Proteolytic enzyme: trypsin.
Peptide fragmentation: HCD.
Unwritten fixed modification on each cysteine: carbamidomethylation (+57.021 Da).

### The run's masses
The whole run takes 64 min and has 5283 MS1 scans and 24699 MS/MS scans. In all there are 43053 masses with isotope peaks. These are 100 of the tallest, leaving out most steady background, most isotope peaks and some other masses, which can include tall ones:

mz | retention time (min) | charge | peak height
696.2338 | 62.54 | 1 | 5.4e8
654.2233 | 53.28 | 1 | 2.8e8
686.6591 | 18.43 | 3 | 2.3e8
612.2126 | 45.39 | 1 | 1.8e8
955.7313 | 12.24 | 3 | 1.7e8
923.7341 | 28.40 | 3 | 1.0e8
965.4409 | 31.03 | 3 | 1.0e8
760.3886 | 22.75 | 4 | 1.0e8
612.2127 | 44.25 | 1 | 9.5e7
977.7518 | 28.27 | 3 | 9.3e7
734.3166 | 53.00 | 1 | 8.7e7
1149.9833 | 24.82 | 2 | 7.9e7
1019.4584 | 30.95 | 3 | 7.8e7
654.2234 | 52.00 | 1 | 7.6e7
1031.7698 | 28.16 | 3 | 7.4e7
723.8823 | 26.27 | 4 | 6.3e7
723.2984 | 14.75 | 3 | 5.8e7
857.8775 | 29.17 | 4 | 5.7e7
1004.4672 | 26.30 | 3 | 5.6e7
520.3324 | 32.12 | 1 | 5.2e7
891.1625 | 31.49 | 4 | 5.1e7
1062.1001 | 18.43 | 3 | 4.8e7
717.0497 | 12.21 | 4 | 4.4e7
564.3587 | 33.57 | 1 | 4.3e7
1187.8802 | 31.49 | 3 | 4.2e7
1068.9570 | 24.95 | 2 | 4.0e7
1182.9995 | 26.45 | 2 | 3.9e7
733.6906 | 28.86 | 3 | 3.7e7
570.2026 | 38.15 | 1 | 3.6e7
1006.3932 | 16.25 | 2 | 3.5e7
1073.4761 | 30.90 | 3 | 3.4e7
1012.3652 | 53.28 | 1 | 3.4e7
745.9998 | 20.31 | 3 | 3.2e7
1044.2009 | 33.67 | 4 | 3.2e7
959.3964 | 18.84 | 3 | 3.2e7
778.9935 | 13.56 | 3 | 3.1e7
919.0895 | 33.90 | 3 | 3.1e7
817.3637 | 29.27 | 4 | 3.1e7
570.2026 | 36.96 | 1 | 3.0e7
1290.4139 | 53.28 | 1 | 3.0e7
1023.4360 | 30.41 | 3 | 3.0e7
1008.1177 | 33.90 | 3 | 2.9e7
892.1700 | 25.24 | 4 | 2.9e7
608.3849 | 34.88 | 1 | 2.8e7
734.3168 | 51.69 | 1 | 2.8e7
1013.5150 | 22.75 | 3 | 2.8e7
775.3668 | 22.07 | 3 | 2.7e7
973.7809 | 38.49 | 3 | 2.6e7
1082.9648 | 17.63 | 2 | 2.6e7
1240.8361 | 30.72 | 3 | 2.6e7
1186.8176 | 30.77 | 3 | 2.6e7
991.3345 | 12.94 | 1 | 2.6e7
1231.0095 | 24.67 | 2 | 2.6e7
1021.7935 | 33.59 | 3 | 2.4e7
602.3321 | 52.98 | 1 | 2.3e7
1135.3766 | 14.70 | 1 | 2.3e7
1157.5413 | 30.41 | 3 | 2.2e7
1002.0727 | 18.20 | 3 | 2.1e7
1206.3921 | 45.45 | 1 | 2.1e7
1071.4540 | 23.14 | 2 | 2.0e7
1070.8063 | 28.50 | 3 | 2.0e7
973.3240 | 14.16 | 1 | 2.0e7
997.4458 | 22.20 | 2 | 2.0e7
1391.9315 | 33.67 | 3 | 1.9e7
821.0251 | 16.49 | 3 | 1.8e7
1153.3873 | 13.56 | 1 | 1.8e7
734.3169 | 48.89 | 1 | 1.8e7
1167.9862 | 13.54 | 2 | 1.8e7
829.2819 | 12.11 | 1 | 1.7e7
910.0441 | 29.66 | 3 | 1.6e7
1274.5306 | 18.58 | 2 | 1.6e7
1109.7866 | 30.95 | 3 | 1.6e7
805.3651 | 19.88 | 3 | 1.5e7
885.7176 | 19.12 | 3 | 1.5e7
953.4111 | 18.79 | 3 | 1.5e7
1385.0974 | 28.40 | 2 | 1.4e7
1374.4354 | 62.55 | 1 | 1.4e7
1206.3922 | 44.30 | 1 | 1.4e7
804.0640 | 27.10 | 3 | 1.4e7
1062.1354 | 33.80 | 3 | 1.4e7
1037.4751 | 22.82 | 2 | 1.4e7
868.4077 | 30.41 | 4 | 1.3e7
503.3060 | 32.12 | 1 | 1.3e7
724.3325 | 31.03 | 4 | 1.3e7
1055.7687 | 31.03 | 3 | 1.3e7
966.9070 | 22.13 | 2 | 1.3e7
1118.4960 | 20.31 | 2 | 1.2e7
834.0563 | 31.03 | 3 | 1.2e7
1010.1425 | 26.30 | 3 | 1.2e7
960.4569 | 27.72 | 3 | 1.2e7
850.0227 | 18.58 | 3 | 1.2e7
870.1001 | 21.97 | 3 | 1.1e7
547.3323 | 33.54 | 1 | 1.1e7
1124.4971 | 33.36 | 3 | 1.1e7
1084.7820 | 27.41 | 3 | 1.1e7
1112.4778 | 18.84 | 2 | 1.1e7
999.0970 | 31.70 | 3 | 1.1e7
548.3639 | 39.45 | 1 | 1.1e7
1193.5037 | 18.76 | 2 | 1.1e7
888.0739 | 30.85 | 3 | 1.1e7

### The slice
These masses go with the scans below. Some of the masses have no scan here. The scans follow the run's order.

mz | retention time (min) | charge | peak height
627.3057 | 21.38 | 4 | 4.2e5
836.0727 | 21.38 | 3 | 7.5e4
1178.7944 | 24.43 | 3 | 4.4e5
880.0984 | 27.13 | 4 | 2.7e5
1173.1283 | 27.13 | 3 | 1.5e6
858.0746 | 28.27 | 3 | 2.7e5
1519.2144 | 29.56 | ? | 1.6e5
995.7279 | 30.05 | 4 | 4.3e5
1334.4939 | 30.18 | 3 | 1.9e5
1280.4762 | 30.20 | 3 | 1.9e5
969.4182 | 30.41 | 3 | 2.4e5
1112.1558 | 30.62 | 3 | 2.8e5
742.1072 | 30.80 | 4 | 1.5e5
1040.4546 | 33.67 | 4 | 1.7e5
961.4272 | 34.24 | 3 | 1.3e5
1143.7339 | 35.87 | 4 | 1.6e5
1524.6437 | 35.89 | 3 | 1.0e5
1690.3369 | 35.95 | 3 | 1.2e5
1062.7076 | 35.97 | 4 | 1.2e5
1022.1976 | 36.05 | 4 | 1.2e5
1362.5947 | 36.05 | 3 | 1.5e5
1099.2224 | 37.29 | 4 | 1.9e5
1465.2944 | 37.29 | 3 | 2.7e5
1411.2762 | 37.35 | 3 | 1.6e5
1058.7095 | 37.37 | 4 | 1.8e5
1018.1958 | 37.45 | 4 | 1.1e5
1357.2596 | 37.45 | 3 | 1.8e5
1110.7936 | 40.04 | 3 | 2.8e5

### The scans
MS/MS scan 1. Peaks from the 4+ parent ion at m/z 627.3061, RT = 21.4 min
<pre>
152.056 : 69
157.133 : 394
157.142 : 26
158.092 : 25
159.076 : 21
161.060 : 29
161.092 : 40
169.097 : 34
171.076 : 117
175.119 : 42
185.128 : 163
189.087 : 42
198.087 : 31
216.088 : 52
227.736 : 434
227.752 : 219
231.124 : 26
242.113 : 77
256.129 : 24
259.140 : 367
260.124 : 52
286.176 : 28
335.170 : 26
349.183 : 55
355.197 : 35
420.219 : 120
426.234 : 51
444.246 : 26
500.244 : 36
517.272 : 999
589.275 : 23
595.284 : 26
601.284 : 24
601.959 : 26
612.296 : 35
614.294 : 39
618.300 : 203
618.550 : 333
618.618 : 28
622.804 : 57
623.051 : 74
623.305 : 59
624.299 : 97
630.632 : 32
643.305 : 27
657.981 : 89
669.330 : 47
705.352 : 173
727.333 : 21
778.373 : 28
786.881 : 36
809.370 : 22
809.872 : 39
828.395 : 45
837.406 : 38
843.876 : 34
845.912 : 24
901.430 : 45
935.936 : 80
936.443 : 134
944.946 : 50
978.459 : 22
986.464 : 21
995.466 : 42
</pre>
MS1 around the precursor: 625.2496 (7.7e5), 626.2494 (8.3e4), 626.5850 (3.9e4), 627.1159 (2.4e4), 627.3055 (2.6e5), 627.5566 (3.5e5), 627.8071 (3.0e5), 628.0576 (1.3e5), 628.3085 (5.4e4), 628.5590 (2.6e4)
Peaks accounted for: 175.119 y1 +R, 349.183 y3 +SS, 420.219 y4 +A, 517.272 y5 +P, 259.140 y5++, 705.352 y7 +ST, 185.128 b2 +AI, 286.176 b3 +T, 444.246 b5 +SA, 786.881 b16++, 837.406 b17++ +T, 901.430 b18++ +Q, 601.284 b18+++, 944.946 b19++ +S, 995.466 b20++ +T, 158.092 y1-NH3, 500.244 y5-NH3, 355.197 b4-H2O, 426.234 b5-H2O, 935.936 b19-H2O++, 986.464 b20-H2O++, 157.133 a2, 622.804 parent-H2O++++, 623.051 parent-NH3++++, 159.076 int(SA), 161.092 int(TS-CO), 169.097 int(PA), 171.076 int(TS-H2O), 189.087 int(TS), 242.113 int(TSA-H2O), 256.129 int(PAS), 260.124 int(TSA), 623.305 parent-NH3++++ 13C, 936.443 b19-H2O++ 13C
Top hit: AITSAISSDKHDTSASTQSTPASSR (strong)

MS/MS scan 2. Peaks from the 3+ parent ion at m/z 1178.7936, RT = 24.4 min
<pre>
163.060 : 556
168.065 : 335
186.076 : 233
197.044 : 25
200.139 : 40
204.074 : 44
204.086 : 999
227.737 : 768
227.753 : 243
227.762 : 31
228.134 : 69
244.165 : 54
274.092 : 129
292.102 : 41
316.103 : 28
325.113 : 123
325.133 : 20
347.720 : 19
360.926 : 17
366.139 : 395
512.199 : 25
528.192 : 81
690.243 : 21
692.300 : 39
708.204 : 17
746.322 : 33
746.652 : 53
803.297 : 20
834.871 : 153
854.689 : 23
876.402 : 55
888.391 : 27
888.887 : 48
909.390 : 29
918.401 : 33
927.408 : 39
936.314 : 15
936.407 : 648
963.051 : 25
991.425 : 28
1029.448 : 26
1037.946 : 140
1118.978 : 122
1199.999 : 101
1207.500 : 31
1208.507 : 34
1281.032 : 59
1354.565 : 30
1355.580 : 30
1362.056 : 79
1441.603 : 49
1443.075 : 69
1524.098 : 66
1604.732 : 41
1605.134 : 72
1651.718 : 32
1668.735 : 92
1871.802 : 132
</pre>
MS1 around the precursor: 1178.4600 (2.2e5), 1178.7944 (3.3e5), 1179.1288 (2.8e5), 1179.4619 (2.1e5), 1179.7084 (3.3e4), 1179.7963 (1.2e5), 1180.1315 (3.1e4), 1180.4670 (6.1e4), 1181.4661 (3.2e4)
Peaks accounted for: 244.165 y2 +PK, 876.402 y7, 991.425 y8 +D, 1207.500 y10 +SE, 1354.565 y11 +F, 1441.603 y12 +S, 228.134 b2 +NL, 200.139 a2, 168.065 HexNAc-2H2O, 186.076 HexNAc-H2O, 204.086 HexNAc, 366.139 HexHexNAc, 528.192 Hex2HexNAc, 692.300 Y2+++, 746.322 Y3+++, 834.871 Y0++, 936.407 Y1++, 1037.946 Y2++, 1118.978 Y3++, 1199.999 Y4++, 1281.032 Y5++, 1668.735 Y0, 1871.802 Y1, 746.652 Y3+++ 13C, 1208.507 y10 13C, 1355.580 y11 13C
Top hit: NLSFSEDGYQM(ox)HPK plus an N-glycan near 1865 Da; its composition is open, taking the precursor as the M+1 isotope peak (strong)

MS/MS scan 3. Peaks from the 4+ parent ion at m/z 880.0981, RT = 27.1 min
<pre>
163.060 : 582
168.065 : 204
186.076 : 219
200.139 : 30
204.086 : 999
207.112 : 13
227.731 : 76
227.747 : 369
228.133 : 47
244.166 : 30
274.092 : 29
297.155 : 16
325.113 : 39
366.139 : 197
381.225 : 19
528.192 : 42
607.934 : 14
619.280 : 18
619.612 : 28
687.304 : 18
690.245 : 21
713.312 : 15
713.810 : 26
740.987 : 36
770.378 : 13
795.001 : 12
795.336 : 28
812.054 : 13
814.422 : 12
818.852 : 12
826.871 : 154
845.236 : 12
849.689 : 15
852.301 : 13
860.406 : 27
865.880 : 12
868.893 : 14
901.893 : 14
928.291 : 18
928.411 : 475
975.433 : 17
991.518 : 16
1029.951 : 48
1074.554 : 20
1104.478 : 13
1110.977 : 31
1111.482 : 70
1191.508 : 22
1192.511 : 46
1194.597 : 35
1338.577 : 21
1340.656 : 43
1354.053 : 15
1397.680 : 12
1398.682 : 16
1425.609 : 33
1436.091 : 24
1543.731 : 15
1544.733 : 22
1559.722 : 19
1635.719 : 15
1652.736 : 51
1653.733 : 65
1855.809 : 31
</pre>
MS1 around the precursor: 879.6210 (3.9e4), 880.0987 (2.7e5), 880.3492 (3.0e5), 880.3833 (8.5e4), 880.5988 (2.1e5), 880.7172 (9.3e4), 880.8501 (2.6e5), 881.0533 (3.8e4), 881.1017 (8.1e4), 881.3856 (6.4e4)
Peaks accounted for: 244.166 y2 +PK, 381.225 y3 +H, 860.406 y7, 975.433 y8 +D, 1104.478 y9 +E, 1191.508 y10 +S, 1338.577 y11 +F, 1425.609 y12 +S, 713.312 y12++, 228.133 b2 +NL, 297.155 b3-H2O, 200.139 a2, 168.065 HexNAc-2H2O, 186.076 HexNAc-H2O, 204.086 HexNAc, 366.139 HexHexNAc, 528.192 Hex2HexNAc, 619.280 Y1+++, 740.987 Y3+++, 795.001 Y4+++, 826.871 Y0++, 928.411 Y1++, 1029.951 Y2++, 1110.977 Y3++, 1652.736 Y0, 1855.809 Y1, 619.612 Y1+++ 13C, 713.810 y12++ 13C, 795.336 Y4+++ 13C, 1111.482 Y3++ 13C, 1653.733 Y0 13C
Top hit: N(HexNAc2Hex9)LSFSEDGYQMHPK (strong)

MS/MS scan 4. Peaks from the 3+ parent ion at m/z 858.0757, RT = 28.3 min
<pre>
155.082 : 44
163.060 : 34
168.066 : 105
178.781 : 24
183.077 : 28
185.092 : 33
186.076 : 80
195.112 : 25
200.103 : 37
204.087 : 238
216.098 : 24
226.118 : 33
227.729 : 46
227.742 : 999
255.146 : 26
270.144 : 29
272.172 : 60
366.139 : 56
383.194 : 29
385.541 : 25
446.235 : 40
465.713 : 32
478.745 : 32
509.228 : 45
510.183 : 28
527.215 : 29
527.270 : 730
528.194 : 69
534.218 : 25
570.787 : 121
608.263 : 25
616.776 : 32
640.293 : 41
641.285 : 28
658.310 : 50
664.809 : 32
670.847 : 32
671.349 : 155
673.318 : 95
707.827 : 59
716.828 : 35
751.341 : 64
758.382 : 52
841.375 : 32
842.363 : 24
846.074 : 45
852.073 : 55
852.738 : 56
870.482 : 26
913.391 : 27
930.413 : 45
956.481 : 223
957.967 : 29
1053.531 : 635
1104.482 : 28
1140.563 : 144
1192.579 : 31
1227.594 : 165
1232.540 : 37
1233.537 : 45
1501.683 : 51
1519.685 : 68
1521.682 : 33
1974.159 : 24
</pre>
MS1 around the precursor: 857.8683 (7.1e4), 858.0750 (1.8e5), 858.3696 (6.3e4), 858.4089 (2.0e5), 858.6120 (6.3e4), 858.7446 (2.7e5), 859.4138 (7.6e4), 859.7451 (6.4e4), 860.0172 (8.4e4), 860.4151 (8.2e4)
Peaks accounted for: 272.172 y2 +PR, 446.235 y4 +SS, 671.349 y6 +PQ, 758.382 y7 +S, 956.481 y9 +PT, 478.745 y9++, 1053.531 y10 +P, 527.270 y10++, 1140.563 y11 +S, 570.787 y11++, 1227.594 y12 +S, 670.847 y13++ +L, 957.967 y19++, 200.103 b2 +QA, 658.310 b6, 930.413 b9 +SNA, 1104.482 b11 +SS, 1232.540 b12 +Q, 1519.685 b15 +LSS, 255.146 y2-NH3, 183.077 b2-NH3, 527.215 b5-H2O, 528.194 b5-NH3, 640.293 b6-H2O, 641.285 b6-NH3, 841.375 b8-H2O, 842.363 b8-NH3, 913.391 b9-NH3, 1501.683 b15-H2O, 852.073 parent-H2O+++, 185.092 int(SP), 195.112 int(PP), 216.098 int(SQ), 226.118 int(PQ), 383.194 int(SPPT), 1233.537 b12 13C
Top hit: QAEDTISNASSQLSSPPTSPQSSPR (very strong)

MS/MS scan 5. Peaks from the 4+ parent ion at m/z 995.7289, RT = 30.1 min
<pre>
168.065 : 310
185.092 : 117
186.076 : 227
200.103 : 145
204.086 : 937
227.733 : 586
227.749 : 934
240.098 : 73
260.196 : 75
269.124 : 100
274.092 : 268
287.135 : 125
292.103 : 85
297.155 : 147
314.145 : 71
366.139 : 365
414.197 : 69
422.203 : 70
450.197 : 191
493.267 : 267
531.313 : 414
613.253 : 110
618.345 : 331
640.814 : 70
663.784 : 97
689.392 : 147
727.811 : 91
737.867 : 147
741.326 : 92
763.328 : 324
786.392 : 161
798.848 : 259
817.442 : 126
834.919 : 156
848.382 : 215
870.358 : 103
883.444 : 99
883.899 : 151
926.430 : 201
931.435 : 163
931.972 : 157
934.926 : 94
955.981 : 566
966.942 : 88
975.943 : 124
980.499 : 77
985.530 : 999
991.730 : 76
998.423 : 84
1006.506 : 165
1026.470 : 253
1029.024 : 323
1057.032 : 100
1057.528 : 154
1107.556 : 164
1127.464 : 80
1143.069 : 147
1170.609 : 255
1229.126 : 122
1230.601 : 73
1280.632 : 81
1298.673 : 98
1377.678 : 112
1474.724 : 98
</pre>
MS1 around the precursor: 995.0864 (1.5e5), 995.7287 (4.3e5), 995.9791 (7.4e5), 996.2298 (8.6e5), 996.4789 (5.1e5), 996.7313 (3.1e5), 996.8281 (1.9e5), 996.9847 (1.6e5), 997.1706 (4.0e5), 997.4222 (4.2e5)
Peaks accounted for: 260.196 y2 +IK, 531.313 y5 +PSS, 618.345 y6 +S, 817.442 y8 +QA, 985.530 y10 +PA, 493.267 y10++, 1170.609 y12 +GQ, 1298.673 y13 +Q, 955.981 y19++, 1006.506 y20++ +T, 1057.032 y21++ +T, 1107.556 y22++ +T, 1143.069 y23++ +A, 287.135 b3 +ASQ, 450.197 b4 +Y, 741.326 b6 +YQ, 870.358 b7 +E, 998.423 b8 +Q, 1127.464 b9 +E, 269.124 b3-H2O, 422.203 a4, 297.155 int(QPA), 314.145 int(QQG), 414.197 int(PSTQ), 1057.528 y21++ 13C
Top hit: ASQYYQEQEQAQAAVATTTPSTQAQQGQPAQASPSSIK (very strong)

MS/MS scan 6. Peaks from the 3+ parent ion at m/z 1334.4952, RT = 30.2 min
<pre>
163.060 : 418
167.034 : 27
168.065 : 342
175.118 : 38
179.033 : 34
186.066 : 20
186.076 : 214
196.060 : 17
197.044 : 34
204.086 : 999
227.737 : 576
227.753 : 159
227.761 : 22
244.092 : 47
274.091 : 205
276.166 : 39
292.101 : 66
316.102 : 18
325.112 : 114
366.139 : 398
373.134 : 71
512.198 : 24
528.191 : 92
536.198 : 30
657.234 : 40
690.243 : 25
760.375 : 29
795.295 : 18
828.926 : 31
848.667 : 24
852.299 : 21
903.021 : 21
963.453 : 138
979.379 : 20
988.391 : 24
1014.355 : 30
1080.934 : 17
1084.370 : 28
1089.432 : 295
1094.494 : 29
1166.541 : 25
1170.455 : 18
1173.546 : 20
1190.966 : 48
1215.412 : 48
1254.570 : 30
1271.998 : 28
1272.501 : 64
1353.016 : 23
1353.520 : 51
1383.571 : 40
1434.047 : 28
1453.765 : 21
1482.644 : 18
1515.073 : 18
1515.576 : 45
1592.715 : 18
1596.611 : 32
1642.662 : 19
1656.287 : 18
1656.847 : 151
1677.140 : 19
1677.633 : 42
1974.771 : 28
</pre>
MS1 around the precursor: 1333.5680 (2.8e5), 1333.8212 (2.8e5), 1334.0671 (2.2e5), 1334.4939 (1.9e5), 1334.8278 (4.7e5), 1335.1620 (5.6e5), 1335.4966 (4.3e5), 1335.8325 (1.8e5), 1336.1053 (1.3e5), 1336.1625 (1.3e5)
Peaks accounted for: 175.118 y1 +R, 276.166 y2 +T, 760.375 y6, 244.092 b2 +DQ, 373.134 b3 +E, 536.198 b4 +Y, 795.295 b6 +CV, 1084.370 b8 +CE, 1215.412 b9 +M, 168.065 HexNAc-2H2O, 186.076 HexNAc-H2O, 204.086 HexNAc, 366.139 HexHexNAc, 528.191 Hex2HexNAc, 1089.432 Y1++, 1190.966 Y2++, 1271.998 Y3++, 1353.016 Y4++, 1434.047 Y5++, 1974.771 Y0, 1272.501 Y3++ 13C, 1353.520 Y4++ 13C
Top hit: DQEYCVCEMPCNLTR, glycosylated (about 2027 Da of glycan, composition uncertain) (strong)

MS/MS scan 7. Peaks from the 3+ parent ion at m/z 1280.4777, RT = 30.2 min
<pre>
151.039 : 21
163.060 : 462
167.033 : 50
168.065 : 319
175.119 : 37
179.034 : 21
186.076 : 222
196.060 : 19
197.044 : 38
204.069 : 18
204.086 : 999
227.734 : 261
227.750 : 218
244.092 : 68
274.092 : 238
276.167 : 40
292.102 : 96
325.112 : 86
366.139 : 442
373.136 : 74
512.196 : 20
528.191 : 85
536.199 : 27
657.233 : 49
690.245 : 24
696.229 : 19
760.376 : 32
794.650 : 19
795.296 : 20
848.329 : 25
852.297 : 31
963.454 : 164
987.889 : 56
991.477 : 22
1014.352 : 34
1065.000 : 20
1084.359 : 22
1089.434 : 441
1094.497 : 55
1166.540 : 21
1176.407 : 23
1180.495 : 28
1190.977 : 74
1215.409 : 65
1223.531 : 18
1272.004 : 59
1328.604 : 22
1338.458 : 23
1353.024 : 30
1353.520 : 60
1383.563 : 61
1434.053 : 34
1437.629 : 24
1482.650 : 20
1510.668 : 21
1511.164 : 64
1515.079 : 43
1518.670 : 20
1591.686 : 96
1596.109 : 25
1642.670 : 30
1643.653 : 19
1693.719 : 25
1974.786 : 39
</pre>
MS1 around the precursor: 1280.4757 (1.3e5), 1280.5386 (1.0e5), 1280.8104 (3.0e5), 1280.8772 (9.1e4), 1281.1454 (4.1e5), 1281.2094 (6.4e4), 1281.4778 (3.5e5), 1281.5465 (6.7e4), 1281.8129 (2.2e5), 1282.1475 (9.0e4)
Peaks accounted for: 175.119 y1 +R, 276.167 y2 +T, 760.376 y6, 1180.495 y9 +CEM, 244.092 b2 +DQ, 373.136 b3 +E, 536.199 b4 +Y, 696.229 b5 +C, 795.296 b6 +V, 1215.409 b9 +CEM, 168.065 HexNAc-2H2O, 186.076 HexNAc-H2O, 204.086 HexNAc, 366.139 HexHexNAc, 528.191 Hex2HexNAc, 848.329 Y3+++, 987.889 Y0++, 1089.434 Y1++, 1190.977 Y2++, 1272.004 Y3++, 1353.024 Y4++, 1434.053 Y5++, 1974.786 Y0, 1353.520 Y4++ 13C
Top hit: DQEYCVCEMPCNLTR plus an N-glycan near 1865 Da; its composition is open (strong)

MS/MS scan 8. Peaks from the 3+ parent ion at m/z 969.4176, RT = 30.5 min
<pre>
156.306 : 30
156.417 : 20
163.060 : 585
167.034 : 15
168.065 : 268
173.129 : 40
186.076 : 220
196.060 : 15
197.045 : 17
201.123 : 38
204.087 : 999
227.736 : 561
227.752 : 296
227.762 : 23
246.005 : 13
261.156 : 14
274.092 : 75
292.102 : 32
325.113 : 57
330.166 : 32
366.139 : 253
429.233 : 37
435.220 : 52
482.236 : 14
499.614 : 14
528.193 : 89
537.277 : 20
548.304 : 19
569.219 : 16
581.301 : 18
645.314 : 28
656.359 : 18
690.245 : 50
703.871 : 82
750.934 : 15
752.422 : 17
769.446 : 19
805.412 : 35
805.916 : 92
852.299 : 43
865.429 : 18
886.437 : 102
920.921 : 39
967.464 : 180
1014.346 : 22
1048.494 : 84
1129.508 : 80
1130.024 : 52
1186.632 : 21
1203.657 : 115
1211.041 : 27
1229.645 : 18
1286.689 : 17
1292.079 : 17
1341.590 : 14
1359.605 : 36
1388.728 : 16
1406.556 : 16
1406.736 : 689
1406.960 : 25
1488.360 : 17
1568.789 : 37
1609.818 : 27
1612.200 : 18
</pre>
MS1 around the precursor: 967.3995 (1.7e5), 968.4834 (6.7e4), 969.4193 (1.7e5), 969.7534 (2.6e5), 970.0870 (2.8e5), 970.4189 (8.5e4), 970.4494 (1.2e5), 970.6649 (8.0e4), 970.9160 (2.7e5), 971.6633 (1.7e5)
Peaks accounted for: 261.156 y2 +NK, 435.220 y4 +SS, 548.304 y5 +L, 201.123 b2 +SL, 330.166 b3 +E, 429.233 b4 +V, 656.359 b6 +LN, 769.446 b7 +L, 645.314 y6-NH3, 752.422 b7-NH3, 173.129 a2, 168.065 HexNAc-2H2O, 186.076 HexNAc-H2O, 204.087 HexNAc, 366.139 HexHexNAc, 528.193 Hex2HexNAc, 537.277 Y2+++, 703.871 Y1++, 805.412 Y2++, 886.437 Y3++, 967.464 Y4++, 1048.494 Y5++, 1203.657 Y0, 1406.736 Y1, 1609.818 Y2
Top hit: SLEVLNLSSNK plus an N-glycan near 1703 Da; its composition is open (strong)

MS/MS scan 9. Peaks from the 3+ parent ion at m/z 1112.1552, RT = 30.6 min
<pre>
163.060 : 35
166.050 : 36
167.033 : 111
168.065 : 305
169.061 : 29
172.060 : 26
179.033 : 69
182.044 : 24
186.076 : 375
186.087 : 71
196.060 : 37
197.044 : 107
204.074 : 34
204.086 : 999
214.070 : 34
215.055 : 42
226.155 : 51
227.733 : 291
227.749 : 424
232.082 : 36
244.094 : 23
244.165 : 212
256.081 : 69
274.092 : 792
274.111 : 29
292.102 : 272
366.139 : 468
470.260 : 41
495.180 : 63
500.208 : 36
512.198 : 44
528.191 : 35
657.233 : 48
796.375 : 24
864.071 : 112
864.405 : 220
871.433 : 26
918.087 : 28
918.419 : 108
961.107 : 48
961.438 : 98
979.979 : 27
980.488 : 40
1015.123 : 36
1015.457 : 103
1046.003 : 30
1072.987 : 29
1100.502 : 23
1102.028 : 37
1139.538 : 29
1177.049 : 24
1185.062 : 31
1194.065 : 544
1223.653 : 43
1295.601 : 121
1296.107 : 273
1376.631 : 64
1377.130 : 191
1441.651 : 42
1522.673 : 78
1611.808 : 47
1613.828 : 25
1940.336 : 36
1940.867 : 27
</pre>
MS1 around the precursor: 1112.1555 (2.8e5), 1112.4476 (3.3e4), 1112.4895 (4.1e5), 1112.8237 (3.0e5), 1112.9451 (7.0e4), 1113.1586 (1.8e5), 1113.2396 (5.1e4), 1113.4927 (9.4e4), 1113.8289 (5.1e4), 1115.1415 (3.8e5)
Peaks accounted for: no ion series assigned
Top hit: no reliable match

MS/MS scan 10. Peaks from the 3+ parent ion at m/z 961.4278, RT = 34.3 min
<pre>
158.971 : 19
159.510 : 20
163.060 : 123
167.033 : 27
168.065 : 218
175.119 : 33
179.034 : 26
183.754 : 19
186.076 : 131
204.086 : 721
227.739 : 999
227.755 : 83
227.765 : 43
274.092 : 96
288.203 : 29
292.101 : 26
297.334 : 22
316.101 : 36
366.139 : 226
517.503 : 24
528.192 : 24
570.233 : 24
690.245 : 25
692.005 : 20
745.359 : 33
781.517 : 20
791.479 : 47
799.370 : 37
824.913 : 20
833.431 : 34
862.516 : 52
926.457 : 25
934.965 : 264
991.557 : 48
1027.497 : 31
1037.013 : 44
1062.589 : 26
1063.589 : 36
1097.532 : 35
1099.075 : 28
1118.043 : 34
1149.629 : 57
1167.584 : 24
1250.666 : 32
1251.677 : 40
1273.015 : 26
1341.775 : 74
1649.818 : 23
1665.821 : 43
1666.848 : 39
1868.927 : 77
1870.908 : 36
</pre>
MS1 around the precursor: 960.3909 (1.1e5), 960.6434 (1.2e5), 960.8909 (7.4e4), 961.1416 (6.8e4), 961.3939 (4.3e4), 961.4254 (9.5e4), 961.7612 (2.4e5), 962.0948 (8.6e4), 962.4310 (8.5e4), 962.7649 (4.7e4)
Peaks accounted for: 175.119 y1 +R, 288.203 y2 +L, 791.479 y6, 862.516 y7 +A, 991.557 y8 +E, 1062.589 y9 +A, 1149.629 y10 +S, 1250.666 y11 +T, 168.065 HexNAc-2H2O, 186.076 HexNAc-H2O, 204.086 HexNAc, 366.139 HexHexNAc, 528.192 Hex2HexNAc, 745.359 Y3+++, 799.370 Y4+++, 833.431 Y0++, 934.965 Y1++, 1665.821 Y0, 1868.927 Y1, 1251.677 y11 13C
Top hit: TANETSAEAYNLLLR carrying about 1216 Da of N-glycan of unsettled composition (strong)

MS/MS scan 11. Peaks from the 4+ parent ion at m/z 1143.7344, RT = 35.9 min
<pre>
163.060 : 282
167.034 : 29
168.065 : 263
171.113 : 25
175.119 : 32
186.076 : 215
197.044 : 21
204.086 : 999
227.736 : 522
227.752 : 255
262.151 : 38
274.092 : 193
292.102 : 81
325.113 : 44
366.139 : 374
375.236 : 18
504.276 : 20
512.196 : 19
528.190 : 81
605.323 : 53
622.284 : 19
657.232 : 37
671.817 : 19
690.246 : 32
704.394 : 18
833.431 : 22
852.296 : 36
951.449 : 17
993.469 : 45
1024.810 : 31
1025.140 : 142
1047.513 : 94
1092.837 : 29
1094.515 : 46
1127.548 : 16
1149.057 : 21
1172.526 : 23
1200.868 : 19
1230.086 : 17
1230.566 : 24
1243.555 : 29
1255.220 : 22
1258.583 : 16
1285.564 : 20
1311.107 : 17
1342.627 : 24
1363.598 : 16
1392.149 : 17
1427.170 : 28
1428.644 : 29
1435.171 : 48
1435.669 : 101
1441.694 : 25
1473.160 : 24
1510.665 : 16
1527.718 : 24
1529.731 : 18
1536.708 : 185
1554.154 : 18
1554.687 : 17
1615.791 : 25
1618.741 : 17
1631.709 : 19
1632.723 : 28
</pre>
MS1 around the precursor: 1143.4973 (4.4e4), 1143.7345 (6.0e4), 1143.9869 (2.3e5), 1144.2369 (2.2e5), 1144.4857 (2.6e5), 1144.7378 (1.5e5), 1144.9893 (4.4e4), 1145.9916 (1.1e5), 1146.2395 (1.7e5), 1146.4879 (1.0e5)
Peaks accounted for: 175.119 y1 +R, 262.151 y2 +S, 375.236 y3 +L, 504.276 y4 +E, 605.323 y5 +T, 704.394 y6 +V, 833.431 y7 +E, 993.469 y8 +C, 1094.515 y9 +T, 1428.644 y12 +GNY, 1527.718 y13 +V, 171.113 b2 +GI, 1172.526 b11, 1243.555 b12 +A, 622.284 b12++, 1342.627 b13 +V, 671.817 b13++, 1441.694 b14 +V, 1510.665 y13-NH3, 168.065 HexNAc-2H2O, 186.076 HexNAc-H2O, 204.086 HexNAc, 366.139 HexHexNAc, 528.190 Hex2HexNAc, 1024.810 Y1+++, 1435.171 Y0++, 1536.708 Y1++, 1435.669 Y0++ 13C
Top hit: GIASLTM(ox)DTHEAVVGNYTCEVTELSR carrying about 1703 Da of N-glycan of unsettled composition (strong)

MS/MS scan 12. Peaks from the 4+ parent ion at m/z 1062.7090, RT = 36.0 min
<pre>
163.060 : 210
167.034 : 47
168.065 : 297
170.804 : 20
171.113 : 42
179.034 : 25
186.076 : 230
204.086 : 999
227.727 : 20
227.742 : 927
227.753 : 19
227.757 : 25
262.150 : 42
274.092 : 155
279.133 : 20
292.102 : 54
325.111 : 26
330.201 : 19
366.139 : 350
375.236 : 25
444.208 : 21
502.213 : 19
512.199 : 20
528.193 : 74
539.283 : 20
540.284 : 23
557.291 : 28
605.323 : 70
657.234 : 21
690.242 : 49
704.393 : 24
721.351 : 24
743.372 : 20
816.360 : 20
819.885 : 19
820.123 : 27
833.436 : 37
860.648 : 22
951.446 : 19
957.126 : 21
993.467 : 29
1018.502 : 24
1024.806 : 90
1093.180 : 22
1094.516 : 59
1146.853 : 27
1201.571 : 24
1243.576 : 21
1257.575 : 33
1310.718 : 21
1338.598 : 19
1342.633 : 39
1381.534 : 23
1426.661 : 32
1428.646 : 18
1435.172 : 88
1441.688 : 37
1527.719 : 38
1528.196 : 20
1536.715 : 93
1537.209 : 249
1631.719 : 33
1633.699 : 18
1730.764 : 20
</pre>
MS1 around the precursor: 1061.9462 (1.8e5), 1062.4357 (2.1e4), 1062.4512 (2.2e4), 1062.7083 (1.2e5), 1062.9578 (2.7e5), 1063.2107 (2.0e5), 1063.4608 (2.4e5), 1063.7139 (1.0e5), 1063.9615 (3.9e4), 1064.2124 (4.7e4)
Peaks accounted for: 262.150 y2 +SR, 375.236 y3 +L, 605.323 y5 +TE, 704.393 y6 +V, 833.436 y7 +E, 993.467 y8 +C, 1094.516 y9 +T, 1257.575 y10 +Y, 1428.646 y12 +GN, 1527.719 y13 +V, 171.113 b2 +GI, 1243.576 b12, 1342.633 b13 +V, 1441.688 b14 +V, 721.351 b14++, 168.065 HexNAc-2H2O, 186.076 HexNAc-H2O, 204.086 HexNAc, 366.139 HexHexNAc, 528.193 Hex2HexNAc, 957.126 Y0+++, 1024.806 Y1+++, 1435.172 Y0++, 1536.715 Y1++, 1537.209 Y1++ 13C
Top hit: GIASLTM(ox)DTHEAVVGNYTCEVTELSR plus an N-glycan near 1378 Da; its composition is open (strong)

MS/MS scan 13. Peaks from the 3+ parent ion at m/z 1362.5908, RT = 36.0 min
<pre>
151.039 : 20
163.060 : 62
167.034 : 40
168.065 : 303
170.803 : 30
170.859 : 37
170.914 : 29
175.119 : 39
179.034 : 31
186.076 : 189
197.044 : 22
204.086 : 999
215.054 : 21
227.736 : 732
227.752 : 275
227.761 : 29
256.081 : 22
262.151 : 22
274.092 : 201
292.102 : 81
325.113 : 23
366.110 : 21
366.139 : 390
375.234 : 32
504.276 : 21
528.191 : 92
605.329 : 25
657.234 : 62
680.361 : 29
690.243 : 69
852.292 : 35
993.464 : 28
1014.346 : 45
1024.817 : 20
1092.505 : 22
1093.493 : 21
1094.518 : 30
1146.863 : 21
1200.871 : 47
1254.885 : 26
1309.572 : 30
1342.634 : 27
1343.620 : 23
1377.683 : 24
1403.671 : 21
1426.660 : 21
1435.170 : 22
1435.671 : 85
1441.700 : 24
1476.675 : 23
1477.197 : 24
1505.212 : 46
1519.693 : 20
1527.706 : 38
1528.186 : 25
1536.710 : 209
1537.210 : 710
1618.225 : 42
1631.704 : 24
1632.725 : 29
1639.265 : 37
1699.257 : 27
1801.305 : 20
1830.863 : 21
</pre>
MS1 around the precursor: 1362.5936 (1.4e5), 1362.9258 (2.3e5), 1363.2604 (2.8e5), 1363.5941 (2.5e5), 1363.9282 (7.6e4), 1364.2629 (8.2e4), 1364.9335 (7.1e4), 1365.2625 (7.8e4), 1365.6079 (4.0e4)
Peaks accounted for: 175.119 y1 +R, 262.151 y2 +S, 375.234 y3 +L, 504.276 y4 +E, 605.329 y5 +T, 993.464 y8 +CEV, 1094.518 y9 +T, 1527.706 y13, 1342.634 b13, 1441.700 b14 +V, 168.065 HexNAc-2H2O, 186.076 HexNAc-H2O, 204.086 HexNAc, 366.139 HexHexNAc, 528.191 Hex2HexNAc, 1024.817 Y1+++, 1092.505 Y2+++, 1435.170 Y0++, 1536.710 Y1++, 1537.210 Y1++ 13C
Top hit: GIASLTM(ox)DTHEAVVGNYTCEVTELSR with an N-glycan of about 1216 Da, composition not settled (strong)

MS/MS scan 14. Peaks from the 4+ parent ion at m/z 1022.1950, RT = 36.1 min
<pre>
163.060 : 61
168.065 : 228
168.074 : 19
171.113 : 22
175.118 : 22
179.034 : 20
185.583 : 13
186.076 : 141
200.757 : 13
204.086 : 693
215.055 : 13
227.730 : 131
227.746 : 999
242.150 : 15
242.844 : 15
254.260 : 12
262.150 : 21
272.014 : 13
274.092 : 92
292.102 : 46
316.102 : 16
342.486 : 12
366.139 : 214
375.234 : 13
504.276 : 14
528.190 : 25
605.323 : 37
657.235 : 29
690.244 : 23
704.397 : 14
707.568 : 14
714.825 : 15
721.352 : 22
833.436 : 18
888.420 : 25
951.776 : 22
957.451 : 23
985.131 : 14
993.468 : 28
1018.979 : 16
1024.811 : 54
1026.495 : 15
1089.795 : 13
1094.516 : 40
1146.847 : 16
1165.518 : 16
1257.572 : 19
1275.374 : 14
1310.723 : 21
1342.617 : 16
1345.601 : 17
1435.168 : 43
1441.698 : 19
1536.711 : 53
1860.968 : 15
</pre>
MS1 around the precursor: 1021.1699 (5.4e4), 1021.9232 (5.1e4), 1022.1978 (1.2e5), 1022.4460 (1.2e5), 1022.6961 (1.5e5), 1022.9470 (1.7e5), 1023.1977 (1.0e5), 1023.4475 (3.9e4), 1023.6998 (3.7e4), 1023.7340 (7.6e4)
Peaks accounted for: 175.118 y1 +R, 262.150 y2 +S, 375.234 y3 +L, 504.276 y4 +E, 605.323 y5 +T, 704.397 y6 +V, 833.436 y7 +E, 993.468 y8 +C, 1094.516 y9 +T, 1257.572 y10 +Y, 714.825 y12++ +GN, 171.113 b2 +GI, 242.150 b3 +A, 1342.617 b13, 1441.698 b14 +V, 721.352 b14++, 888.420 b17++ +GNY, 168.065 HexNAc-2H2O, 186.076 HexNAc-H2O, 204.086 HexNAc, 366.139 HexHexNAc, 528.190 Hex2HexNAc, 1024.811 Y1+++, 1435.168 Y0++, 1536.711 Y1++
Top hit: GIASLTM(ox)DTHEAVVGNYTCEVTELSR carrying about 1216 Da of N-glycan of unsettled composition (strong)

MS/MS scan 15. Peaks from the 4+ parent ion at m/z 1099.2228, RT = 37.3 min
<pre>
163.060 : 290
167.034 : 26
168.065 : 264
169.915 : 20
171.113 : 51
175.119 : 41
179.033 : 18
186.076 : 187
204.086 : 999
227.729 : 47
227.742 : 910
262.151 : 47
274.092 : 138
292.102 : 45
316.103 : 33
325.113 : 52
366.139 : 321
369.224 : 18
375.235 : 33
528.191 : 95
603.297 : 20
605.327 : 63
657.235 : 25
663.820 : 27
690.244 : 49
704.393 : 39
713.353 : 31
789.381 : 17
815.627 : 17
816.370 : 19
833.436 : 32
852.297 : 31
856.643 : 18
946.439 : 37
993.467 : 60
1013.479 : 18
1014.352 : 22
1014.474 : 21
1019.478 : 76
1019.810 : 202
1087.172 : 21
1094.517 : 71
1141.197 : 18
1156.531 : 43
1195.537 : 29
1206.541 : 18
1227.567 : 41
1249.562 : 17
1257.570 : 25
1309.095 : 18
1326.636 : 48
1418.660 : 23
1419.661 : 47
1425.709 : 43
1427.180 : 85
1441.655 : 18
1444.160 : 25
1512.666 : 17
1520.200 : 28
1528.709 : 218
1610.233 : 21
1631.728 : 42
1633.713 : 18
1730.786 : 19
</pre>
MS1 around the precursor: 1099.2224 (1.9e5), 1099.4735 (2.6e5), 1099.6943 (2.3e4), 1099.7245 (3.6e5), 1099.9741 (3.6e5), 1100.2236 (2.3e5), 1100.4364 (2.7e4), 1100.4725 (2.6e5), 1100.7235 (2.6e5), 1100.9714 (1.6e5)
Peaks accounted for: 175.119 y1 +R, 262.151 y2 +S, 375.235 y3 +L, 605.327 y5 +TE, 704.393 y6 +V, 833.436 y7 +E, 993.467 y8 +C, 1094.517 y9 +T, 1257.570 y10 +Y, 1206.541 y21++, 171.113 b2 +GI, 789.381 b8, 1156.531 b11 +THE, 1227.567 b12 +A, 1326.636 b13 +V, 663.820 b13++, 1425.709 b14 +V, 713.353 b14++, 168.065 HexNAc-2H2O, 186.076 HexNAc-H2O, 204.086 HexNAc, 366.139 HexHexNAc, 528.191 Hex2HexNAc, 815.627 Y2++++, 1019.478 Y1+++, 1087.172 Y2+++, 1141.197 Y3+++, 1427.180 Y0++, 1528.709 Y1++, 1019.810 Y1+++ 13C
Top hit: GIASLTMDTHEAVVGNYTCEVTELSR, glycosylated (about 1541 Da of glycan, composition uncertain) (strong)

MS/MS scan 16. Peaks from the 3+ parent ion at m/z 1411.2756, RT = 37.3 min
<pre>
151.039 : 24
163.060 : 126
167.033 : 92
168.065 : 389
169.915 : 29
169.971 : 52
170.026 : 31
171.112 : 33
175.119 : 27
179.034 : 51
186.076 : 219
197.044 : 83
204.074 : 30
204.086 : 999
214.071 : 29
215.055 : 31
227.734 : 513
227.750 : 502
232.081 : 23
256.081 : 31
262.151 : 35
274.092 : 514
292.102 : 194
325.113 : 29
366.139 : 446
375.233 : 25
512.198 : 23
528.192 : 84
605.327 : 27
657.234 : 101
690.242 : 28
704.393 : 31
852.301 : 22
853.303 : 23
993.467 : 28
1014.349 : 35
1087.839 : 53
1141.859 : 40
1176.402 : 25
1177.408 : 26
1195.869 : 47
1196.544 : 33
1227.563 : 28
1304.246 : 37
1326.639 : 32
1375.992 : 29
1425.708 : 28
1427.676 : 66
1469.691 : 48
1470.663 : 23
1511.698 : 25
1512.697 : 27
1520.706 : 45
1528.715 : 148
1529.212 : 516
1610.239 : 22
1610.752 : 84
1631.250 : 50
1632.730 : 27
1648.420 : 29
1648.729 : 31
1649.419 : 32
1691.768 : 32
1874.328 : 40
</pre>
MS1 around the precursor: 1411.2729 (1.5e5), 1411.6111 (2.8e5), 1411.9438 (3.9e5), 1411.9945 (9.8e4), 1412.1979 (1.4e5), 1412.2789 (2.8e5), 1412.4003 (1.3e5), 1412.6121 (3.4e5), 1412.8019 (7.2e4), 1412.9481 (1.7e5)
Peaks accounted for: no ion series assigned
Top hit: no peptide assigned

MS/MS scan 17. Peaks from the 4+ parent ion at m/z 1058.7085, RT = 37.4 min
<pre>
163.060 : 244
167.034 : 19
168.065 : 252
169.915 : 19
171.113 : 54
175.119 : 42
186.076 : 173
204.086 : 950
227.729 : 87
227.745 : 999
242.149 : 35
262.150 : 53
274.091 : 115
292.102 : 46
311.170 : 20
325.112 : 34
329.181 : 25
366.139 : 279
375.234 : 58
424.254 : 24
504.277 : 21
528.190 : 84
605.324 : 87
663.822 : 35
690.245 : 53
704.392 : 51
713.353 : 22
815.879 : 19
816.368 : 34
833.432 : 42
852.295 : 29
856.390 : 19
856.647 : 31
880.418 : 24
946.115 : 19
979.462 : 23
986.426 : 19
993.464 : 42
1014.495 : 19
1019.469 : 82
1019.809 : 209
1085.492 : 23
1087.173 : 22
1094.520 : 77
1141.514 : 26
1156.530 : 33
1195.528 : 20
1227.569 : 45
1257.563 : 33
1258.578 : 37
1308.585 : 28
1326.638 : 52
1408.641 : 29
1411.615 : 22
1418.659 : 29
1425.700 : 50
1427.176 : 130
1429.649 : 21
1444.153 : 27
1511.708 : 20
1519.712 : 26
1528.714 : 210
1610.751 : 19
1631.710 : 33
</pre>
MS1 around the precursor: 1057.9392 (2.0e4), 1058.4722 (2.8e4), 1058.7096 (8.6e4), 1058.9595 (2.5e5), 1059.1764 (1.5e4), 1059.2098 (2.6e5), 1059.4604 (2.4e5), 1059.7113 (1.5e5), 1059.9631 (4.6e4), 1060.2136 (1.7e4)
Peaks accounted for: 175.119 y1 +R, 262.150 y2 +S, 375.234 y3 +L, 504.277 y4 +E, 605.324 y5 +T, 704.392 y6 +V, 833.432 y7 +E, 993.464 y8 +C, 1094.520 y9 +T, 171.113 b2 +GI, 242.149 b3 +A, 329.181 b4 +S, 1156.530 b11, 1227.569 b12 +A, 1326.638 b13 +V, 663.822 b13++, 1425.700 b14 +V, 713.353 b14++, 880.418 b17++ +GNY, 1411.615 y12-NH3, 311.170 b4-H2O, 424.254 b5-H2O, 168.065 HexNAc-2H2O, 186.076 HexNAc-H2O, 204.086 HexNAc, 366.139 HexHexNAc, 528.190 Hex2HexNAc, 1019.469 Y1+++, 1087.173 Y2+++, 1427.176 Y0++, 1528.714 Y1++, 1019.809 Y1+++ 13C
Top hit: GIASLTMDTHEAVVGNYTCEVTELSR carrying about 1378 Da of N-glycan of unsettled composition (strong)

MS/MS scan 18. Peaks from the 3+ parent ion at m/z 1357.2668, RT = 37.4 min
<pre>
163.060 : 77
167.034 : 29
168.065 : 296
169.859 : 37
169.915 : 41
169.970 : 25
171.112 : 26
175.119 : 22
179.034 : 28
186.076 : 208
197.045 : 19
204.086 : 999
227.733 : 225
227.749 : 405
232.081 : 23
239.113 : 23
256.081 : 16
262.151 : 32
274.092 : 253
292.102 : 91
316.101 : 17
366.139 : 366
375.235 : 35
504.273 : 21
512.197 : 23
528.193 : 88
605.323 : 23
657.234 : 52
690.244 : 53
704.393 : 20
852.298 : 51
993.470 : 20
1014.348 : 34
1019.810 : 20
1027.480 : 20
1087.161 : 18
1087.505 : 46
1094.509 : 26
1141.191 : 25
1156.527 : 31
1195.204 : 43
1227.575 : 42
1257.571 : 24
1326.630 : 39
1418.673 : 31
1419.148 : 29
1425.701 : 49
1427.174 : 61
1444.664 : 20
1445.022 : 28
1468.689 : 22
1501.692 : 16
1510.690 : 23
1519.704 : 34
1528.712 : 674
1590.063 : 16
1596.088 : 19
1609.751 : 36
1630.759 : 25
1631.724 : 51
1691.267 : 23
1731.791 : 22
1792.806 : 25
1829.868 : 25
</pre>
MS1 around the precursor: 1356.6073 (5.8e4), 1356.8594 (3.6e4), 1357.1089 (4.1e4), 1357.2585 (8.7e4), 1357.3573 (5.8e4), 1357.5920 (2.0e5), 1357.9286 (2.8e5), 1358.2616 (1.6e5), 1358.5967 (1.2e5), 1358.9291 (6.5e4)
Peaks accounted for: 175.119 y1 +R, 262.151 y2 +S, 375.235 y3 +L, 504.273 y4 +E, 605.323 y5 +T, 704.393 y6 +V, 993.470 y8 +CE, 1094.509 y9 +T, 1257.571 y10 +Y, 171.112 b2 +GI, 1027.480 b10, 1156.527 b11 +E, 1227.575 b12 +A, 1326.630 b13 +V, 1425.701 b14 +V, 1510.690 y13-NH3, 1609.751 y14-NH3, 168.065 HexNAc-2H2O, 186.076 HexNAc-H2O, 204.086 HexNAc, 366.139 HexHexNAc, 528.193 Hex2HexNAc, 1087.161 Y2+++, 1141.191 Y3+++, 1195.204 Y4+++, 1427.174 Y0++, 1528.712 Y1++, 239.113 int(TH)
Top hit: GIASLTMDTHEAVVGNYTCEVTELSR with an N-glycan of about 1216 Da, composition not settled (strong)

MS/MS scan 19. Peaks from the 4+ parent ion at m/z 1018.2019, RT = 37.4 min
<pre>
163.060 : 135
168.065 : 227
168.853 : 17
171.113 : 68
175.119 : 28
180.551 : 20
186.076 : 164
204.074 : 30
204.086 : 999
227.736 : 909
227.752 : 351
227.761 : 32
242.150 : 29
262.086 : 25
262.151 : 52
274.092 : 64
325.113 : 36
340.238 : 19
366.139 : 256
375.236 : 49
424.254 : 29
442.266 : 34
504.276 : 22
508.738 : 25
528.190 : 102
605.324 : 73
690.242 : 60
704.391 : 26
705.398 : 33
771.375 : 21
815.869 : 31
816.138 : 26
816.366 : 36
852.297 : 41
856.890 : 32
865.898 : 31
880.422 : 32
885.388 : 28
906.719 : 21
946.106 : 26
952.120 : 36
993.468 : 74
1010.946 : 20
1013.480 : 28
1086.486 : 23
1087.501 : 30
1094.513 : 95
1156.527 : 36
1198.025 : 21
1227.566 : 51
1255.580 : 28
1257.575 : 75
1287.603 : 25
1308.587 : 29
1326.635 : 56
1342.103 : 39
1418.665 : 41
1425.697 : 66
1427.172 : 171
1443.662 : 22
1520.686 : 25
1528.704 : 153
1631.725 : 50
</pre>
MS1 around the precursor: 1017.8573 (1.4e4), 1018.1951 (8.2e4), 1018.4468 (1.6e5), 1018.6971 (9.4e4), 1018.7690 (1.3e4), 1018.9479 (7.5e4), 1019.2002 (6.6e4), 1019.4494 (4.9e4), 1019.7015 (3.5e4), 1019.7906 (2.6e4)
Peaks accounted for: 175.119 y1 +R, 262.151 y2 +S, 375.236 y3 +L, 504.276 y4 +E, 605.324 y5 +T, 704.391 y6 +V, 993.468 y8 +CE, 1094.513 y9 +T, 1257.575 y10 +Y, 171.113 b2 +GI, 242.150 b3 +A, 442.266 b5 +SL, 1156.527 b11, 1227.566 b12 +A, 1326.635 b13 +V, 1425.697 b14 +V, 880.422 b17++ +GNY, 1010.946 b19++ +TC, 1198.025 y21-NH3++, 424.254 b5-H2O, 771.375 b8-H2O, 1287.603 b24-H2O++, 168.065 HexNAc-2H2O, 186.076 HexNAc-H2O, 204.086 HexNAc, 366.139 HexHexNAc, 528.190 Hex2HexNAc, 1427.172 Y0++, 1528.704 Y1++, 262.086 int(TC)
Top hit: GIASLTMDTHEAVVGN(HexNAc2Hex5)YTCEVTELSR (strong)

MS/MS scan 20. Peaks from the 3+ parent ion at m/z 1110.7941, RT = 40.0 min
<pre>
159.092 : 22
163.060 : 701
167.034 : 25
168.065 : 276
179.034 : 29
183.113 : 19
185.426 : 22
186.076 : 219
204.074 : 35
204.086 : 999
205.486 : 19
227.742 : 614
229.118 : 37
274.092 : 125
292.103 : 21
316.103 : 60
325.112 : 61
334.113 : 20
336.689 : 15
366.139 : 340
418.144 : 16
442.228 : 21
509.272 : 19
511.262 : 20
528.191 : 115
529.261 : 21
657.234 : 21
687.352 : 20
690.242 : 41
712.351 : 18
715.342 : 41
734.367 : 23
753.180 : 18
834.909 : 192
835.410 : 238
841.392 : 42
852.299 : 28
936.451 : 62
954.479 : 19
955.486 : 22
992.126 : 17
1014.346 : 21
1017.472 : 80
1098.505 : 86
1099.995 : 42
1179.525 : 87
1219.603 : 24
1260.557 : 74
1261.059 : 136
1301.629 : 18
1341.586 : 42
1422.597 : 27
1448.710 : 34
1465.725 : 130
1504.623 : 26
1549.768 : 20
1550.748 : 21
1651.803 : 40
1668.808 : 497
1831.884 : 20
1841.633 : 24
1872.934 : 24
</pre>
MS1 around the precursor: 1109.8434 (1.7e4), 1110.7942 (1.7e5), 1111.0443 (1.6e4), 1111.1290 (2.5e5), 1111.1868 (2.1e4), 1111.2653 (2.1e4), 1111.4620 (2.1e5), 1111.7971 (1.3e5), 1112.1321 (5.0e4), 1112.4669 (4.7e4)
Peaks accounted for: 509.272 y4, 229.118 b2 +ID, 442.228 b4 +VN, 529.261 b5 +S, 715.342 b6 +W, 734.367 y6-NH3, 1219.603 y10-H2O, 168.065 HexNAc-2H2O, 186.076 HexNAc-H2O, 204.086 HexNAc, 366.139 HexHexNAc, 528.191 Hex2HexNAc, 834.909 Y1++, 936.451 Y2++, 1017.472 Y3++, 1098.505 Y4++, 1179.525 Y5++, 1465.725 Y0, 1668.808 Y1, 159.092 immonium W, 835.410 Y1++ 13C
Top hit: IDVNSWIENFTK with an N-glycan of about 1865 Da, composition not settled (strong)

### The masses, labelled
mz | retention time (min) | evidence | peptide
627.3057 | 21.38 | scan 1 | AITSAISSDKHDTSASTQSTPASSR
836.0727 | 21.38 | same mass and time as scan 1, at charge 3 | AITSAISSDKHDTSASTQSTPASSR
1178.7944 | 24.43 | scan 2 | NLSFSEDGYQM(ox)HPK carrying about 1865 Da of N-glycan of unsettled composition, taking the precursor as the M+1 isotope peak
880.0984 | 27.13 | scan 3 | N(HexNAc2Hex9)LSFSEDGYQMHPK
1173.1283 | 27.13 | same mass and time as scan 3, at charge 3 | N(HexNAc2Hex9)LSFSEDGYQMHPK
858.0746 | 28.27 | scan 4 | QAEDTISNASSQLSSPPTSPQSSPR
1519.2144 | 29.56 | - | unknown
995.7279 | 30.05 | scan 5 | ASQYYQEQEQAQAAVATTTPSTQAQQGQPAQASPSSIK
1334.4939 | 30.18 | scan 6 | DQEYCVCEMPCNLTR plus an N-glycan near 2027 Da; its composition is open
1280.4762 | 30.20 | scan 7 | DQEYCVCEMPCNLTR, glycosylated (about 1865 Da of glycan, composition uncertain)
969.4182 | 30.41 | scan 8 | SLEVLNLSSNK carrying about 1703 Da of N-glycan of unsettled composition
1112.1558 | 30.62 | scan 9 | unknown
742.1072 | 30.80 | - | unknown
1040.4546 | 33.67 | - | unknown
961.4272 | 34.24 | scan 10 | TANETSAEAYNLLLR plus an N-glycan near 1216 Da; its composition is open
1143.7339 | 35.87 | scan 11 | GIASLTM(ox)DTHEAVVGNYTCEVTELSR, glycosylated (about 1703 Da of glycan, composition uncertain)
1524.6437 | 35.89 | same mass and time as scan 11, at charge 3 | GIASLTM(ox)DTHEAVVGNYTCEVTELSR with an N-glycan of about 1703 Da, composition not settled
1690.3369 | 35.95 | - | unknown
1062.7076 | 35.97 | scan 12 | GIASLTM(ox)DTHEAVVGNYTCEVTELSR with an N-glycan of about 1378 Da, composition not settled
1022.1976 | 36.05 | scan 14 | GIASLTM(ox)DTHEAVVGNYTCEVTELSR plus an N-glycan near 1216 Da; its composition is open
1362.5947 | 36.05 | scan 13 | GIASLTM(ox)DTHEAVVGNYTCEVTELSR with an N-glycan of about 1216 Da, composition not settled
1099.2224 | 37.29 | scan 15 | GIASLTMDTHEAVVGNYTCEVTELSR, glycosylated (about 1541 Da of glycan, composition uncertain)
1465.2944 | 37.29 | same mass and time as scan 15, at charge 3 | GIASLTMDTHEAVVGNYTCEVTELSR carrying about 1541 Da of N-glycan of unsettled composition
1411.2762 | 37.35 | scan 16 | unknown
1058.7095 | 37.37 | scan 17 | GIASLTMDTHEAVVGNYTCEVTELSR, glycosylated (about 1378 Da of glycan, composition uncertain)
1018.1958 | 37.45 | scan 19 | GIASLTMDTHEAVVGN(HexNAc2Hex5)YTCEVTELSR
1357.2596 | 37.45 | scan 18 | GIASLTMDTHEAVVGNYTCEVTELSR plus an N-glycan near 1216 Da; its composition is open
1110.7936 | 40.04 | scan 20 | IDVNSWIENFTK carrying about 1865 Da of N-glycan of unsettled composition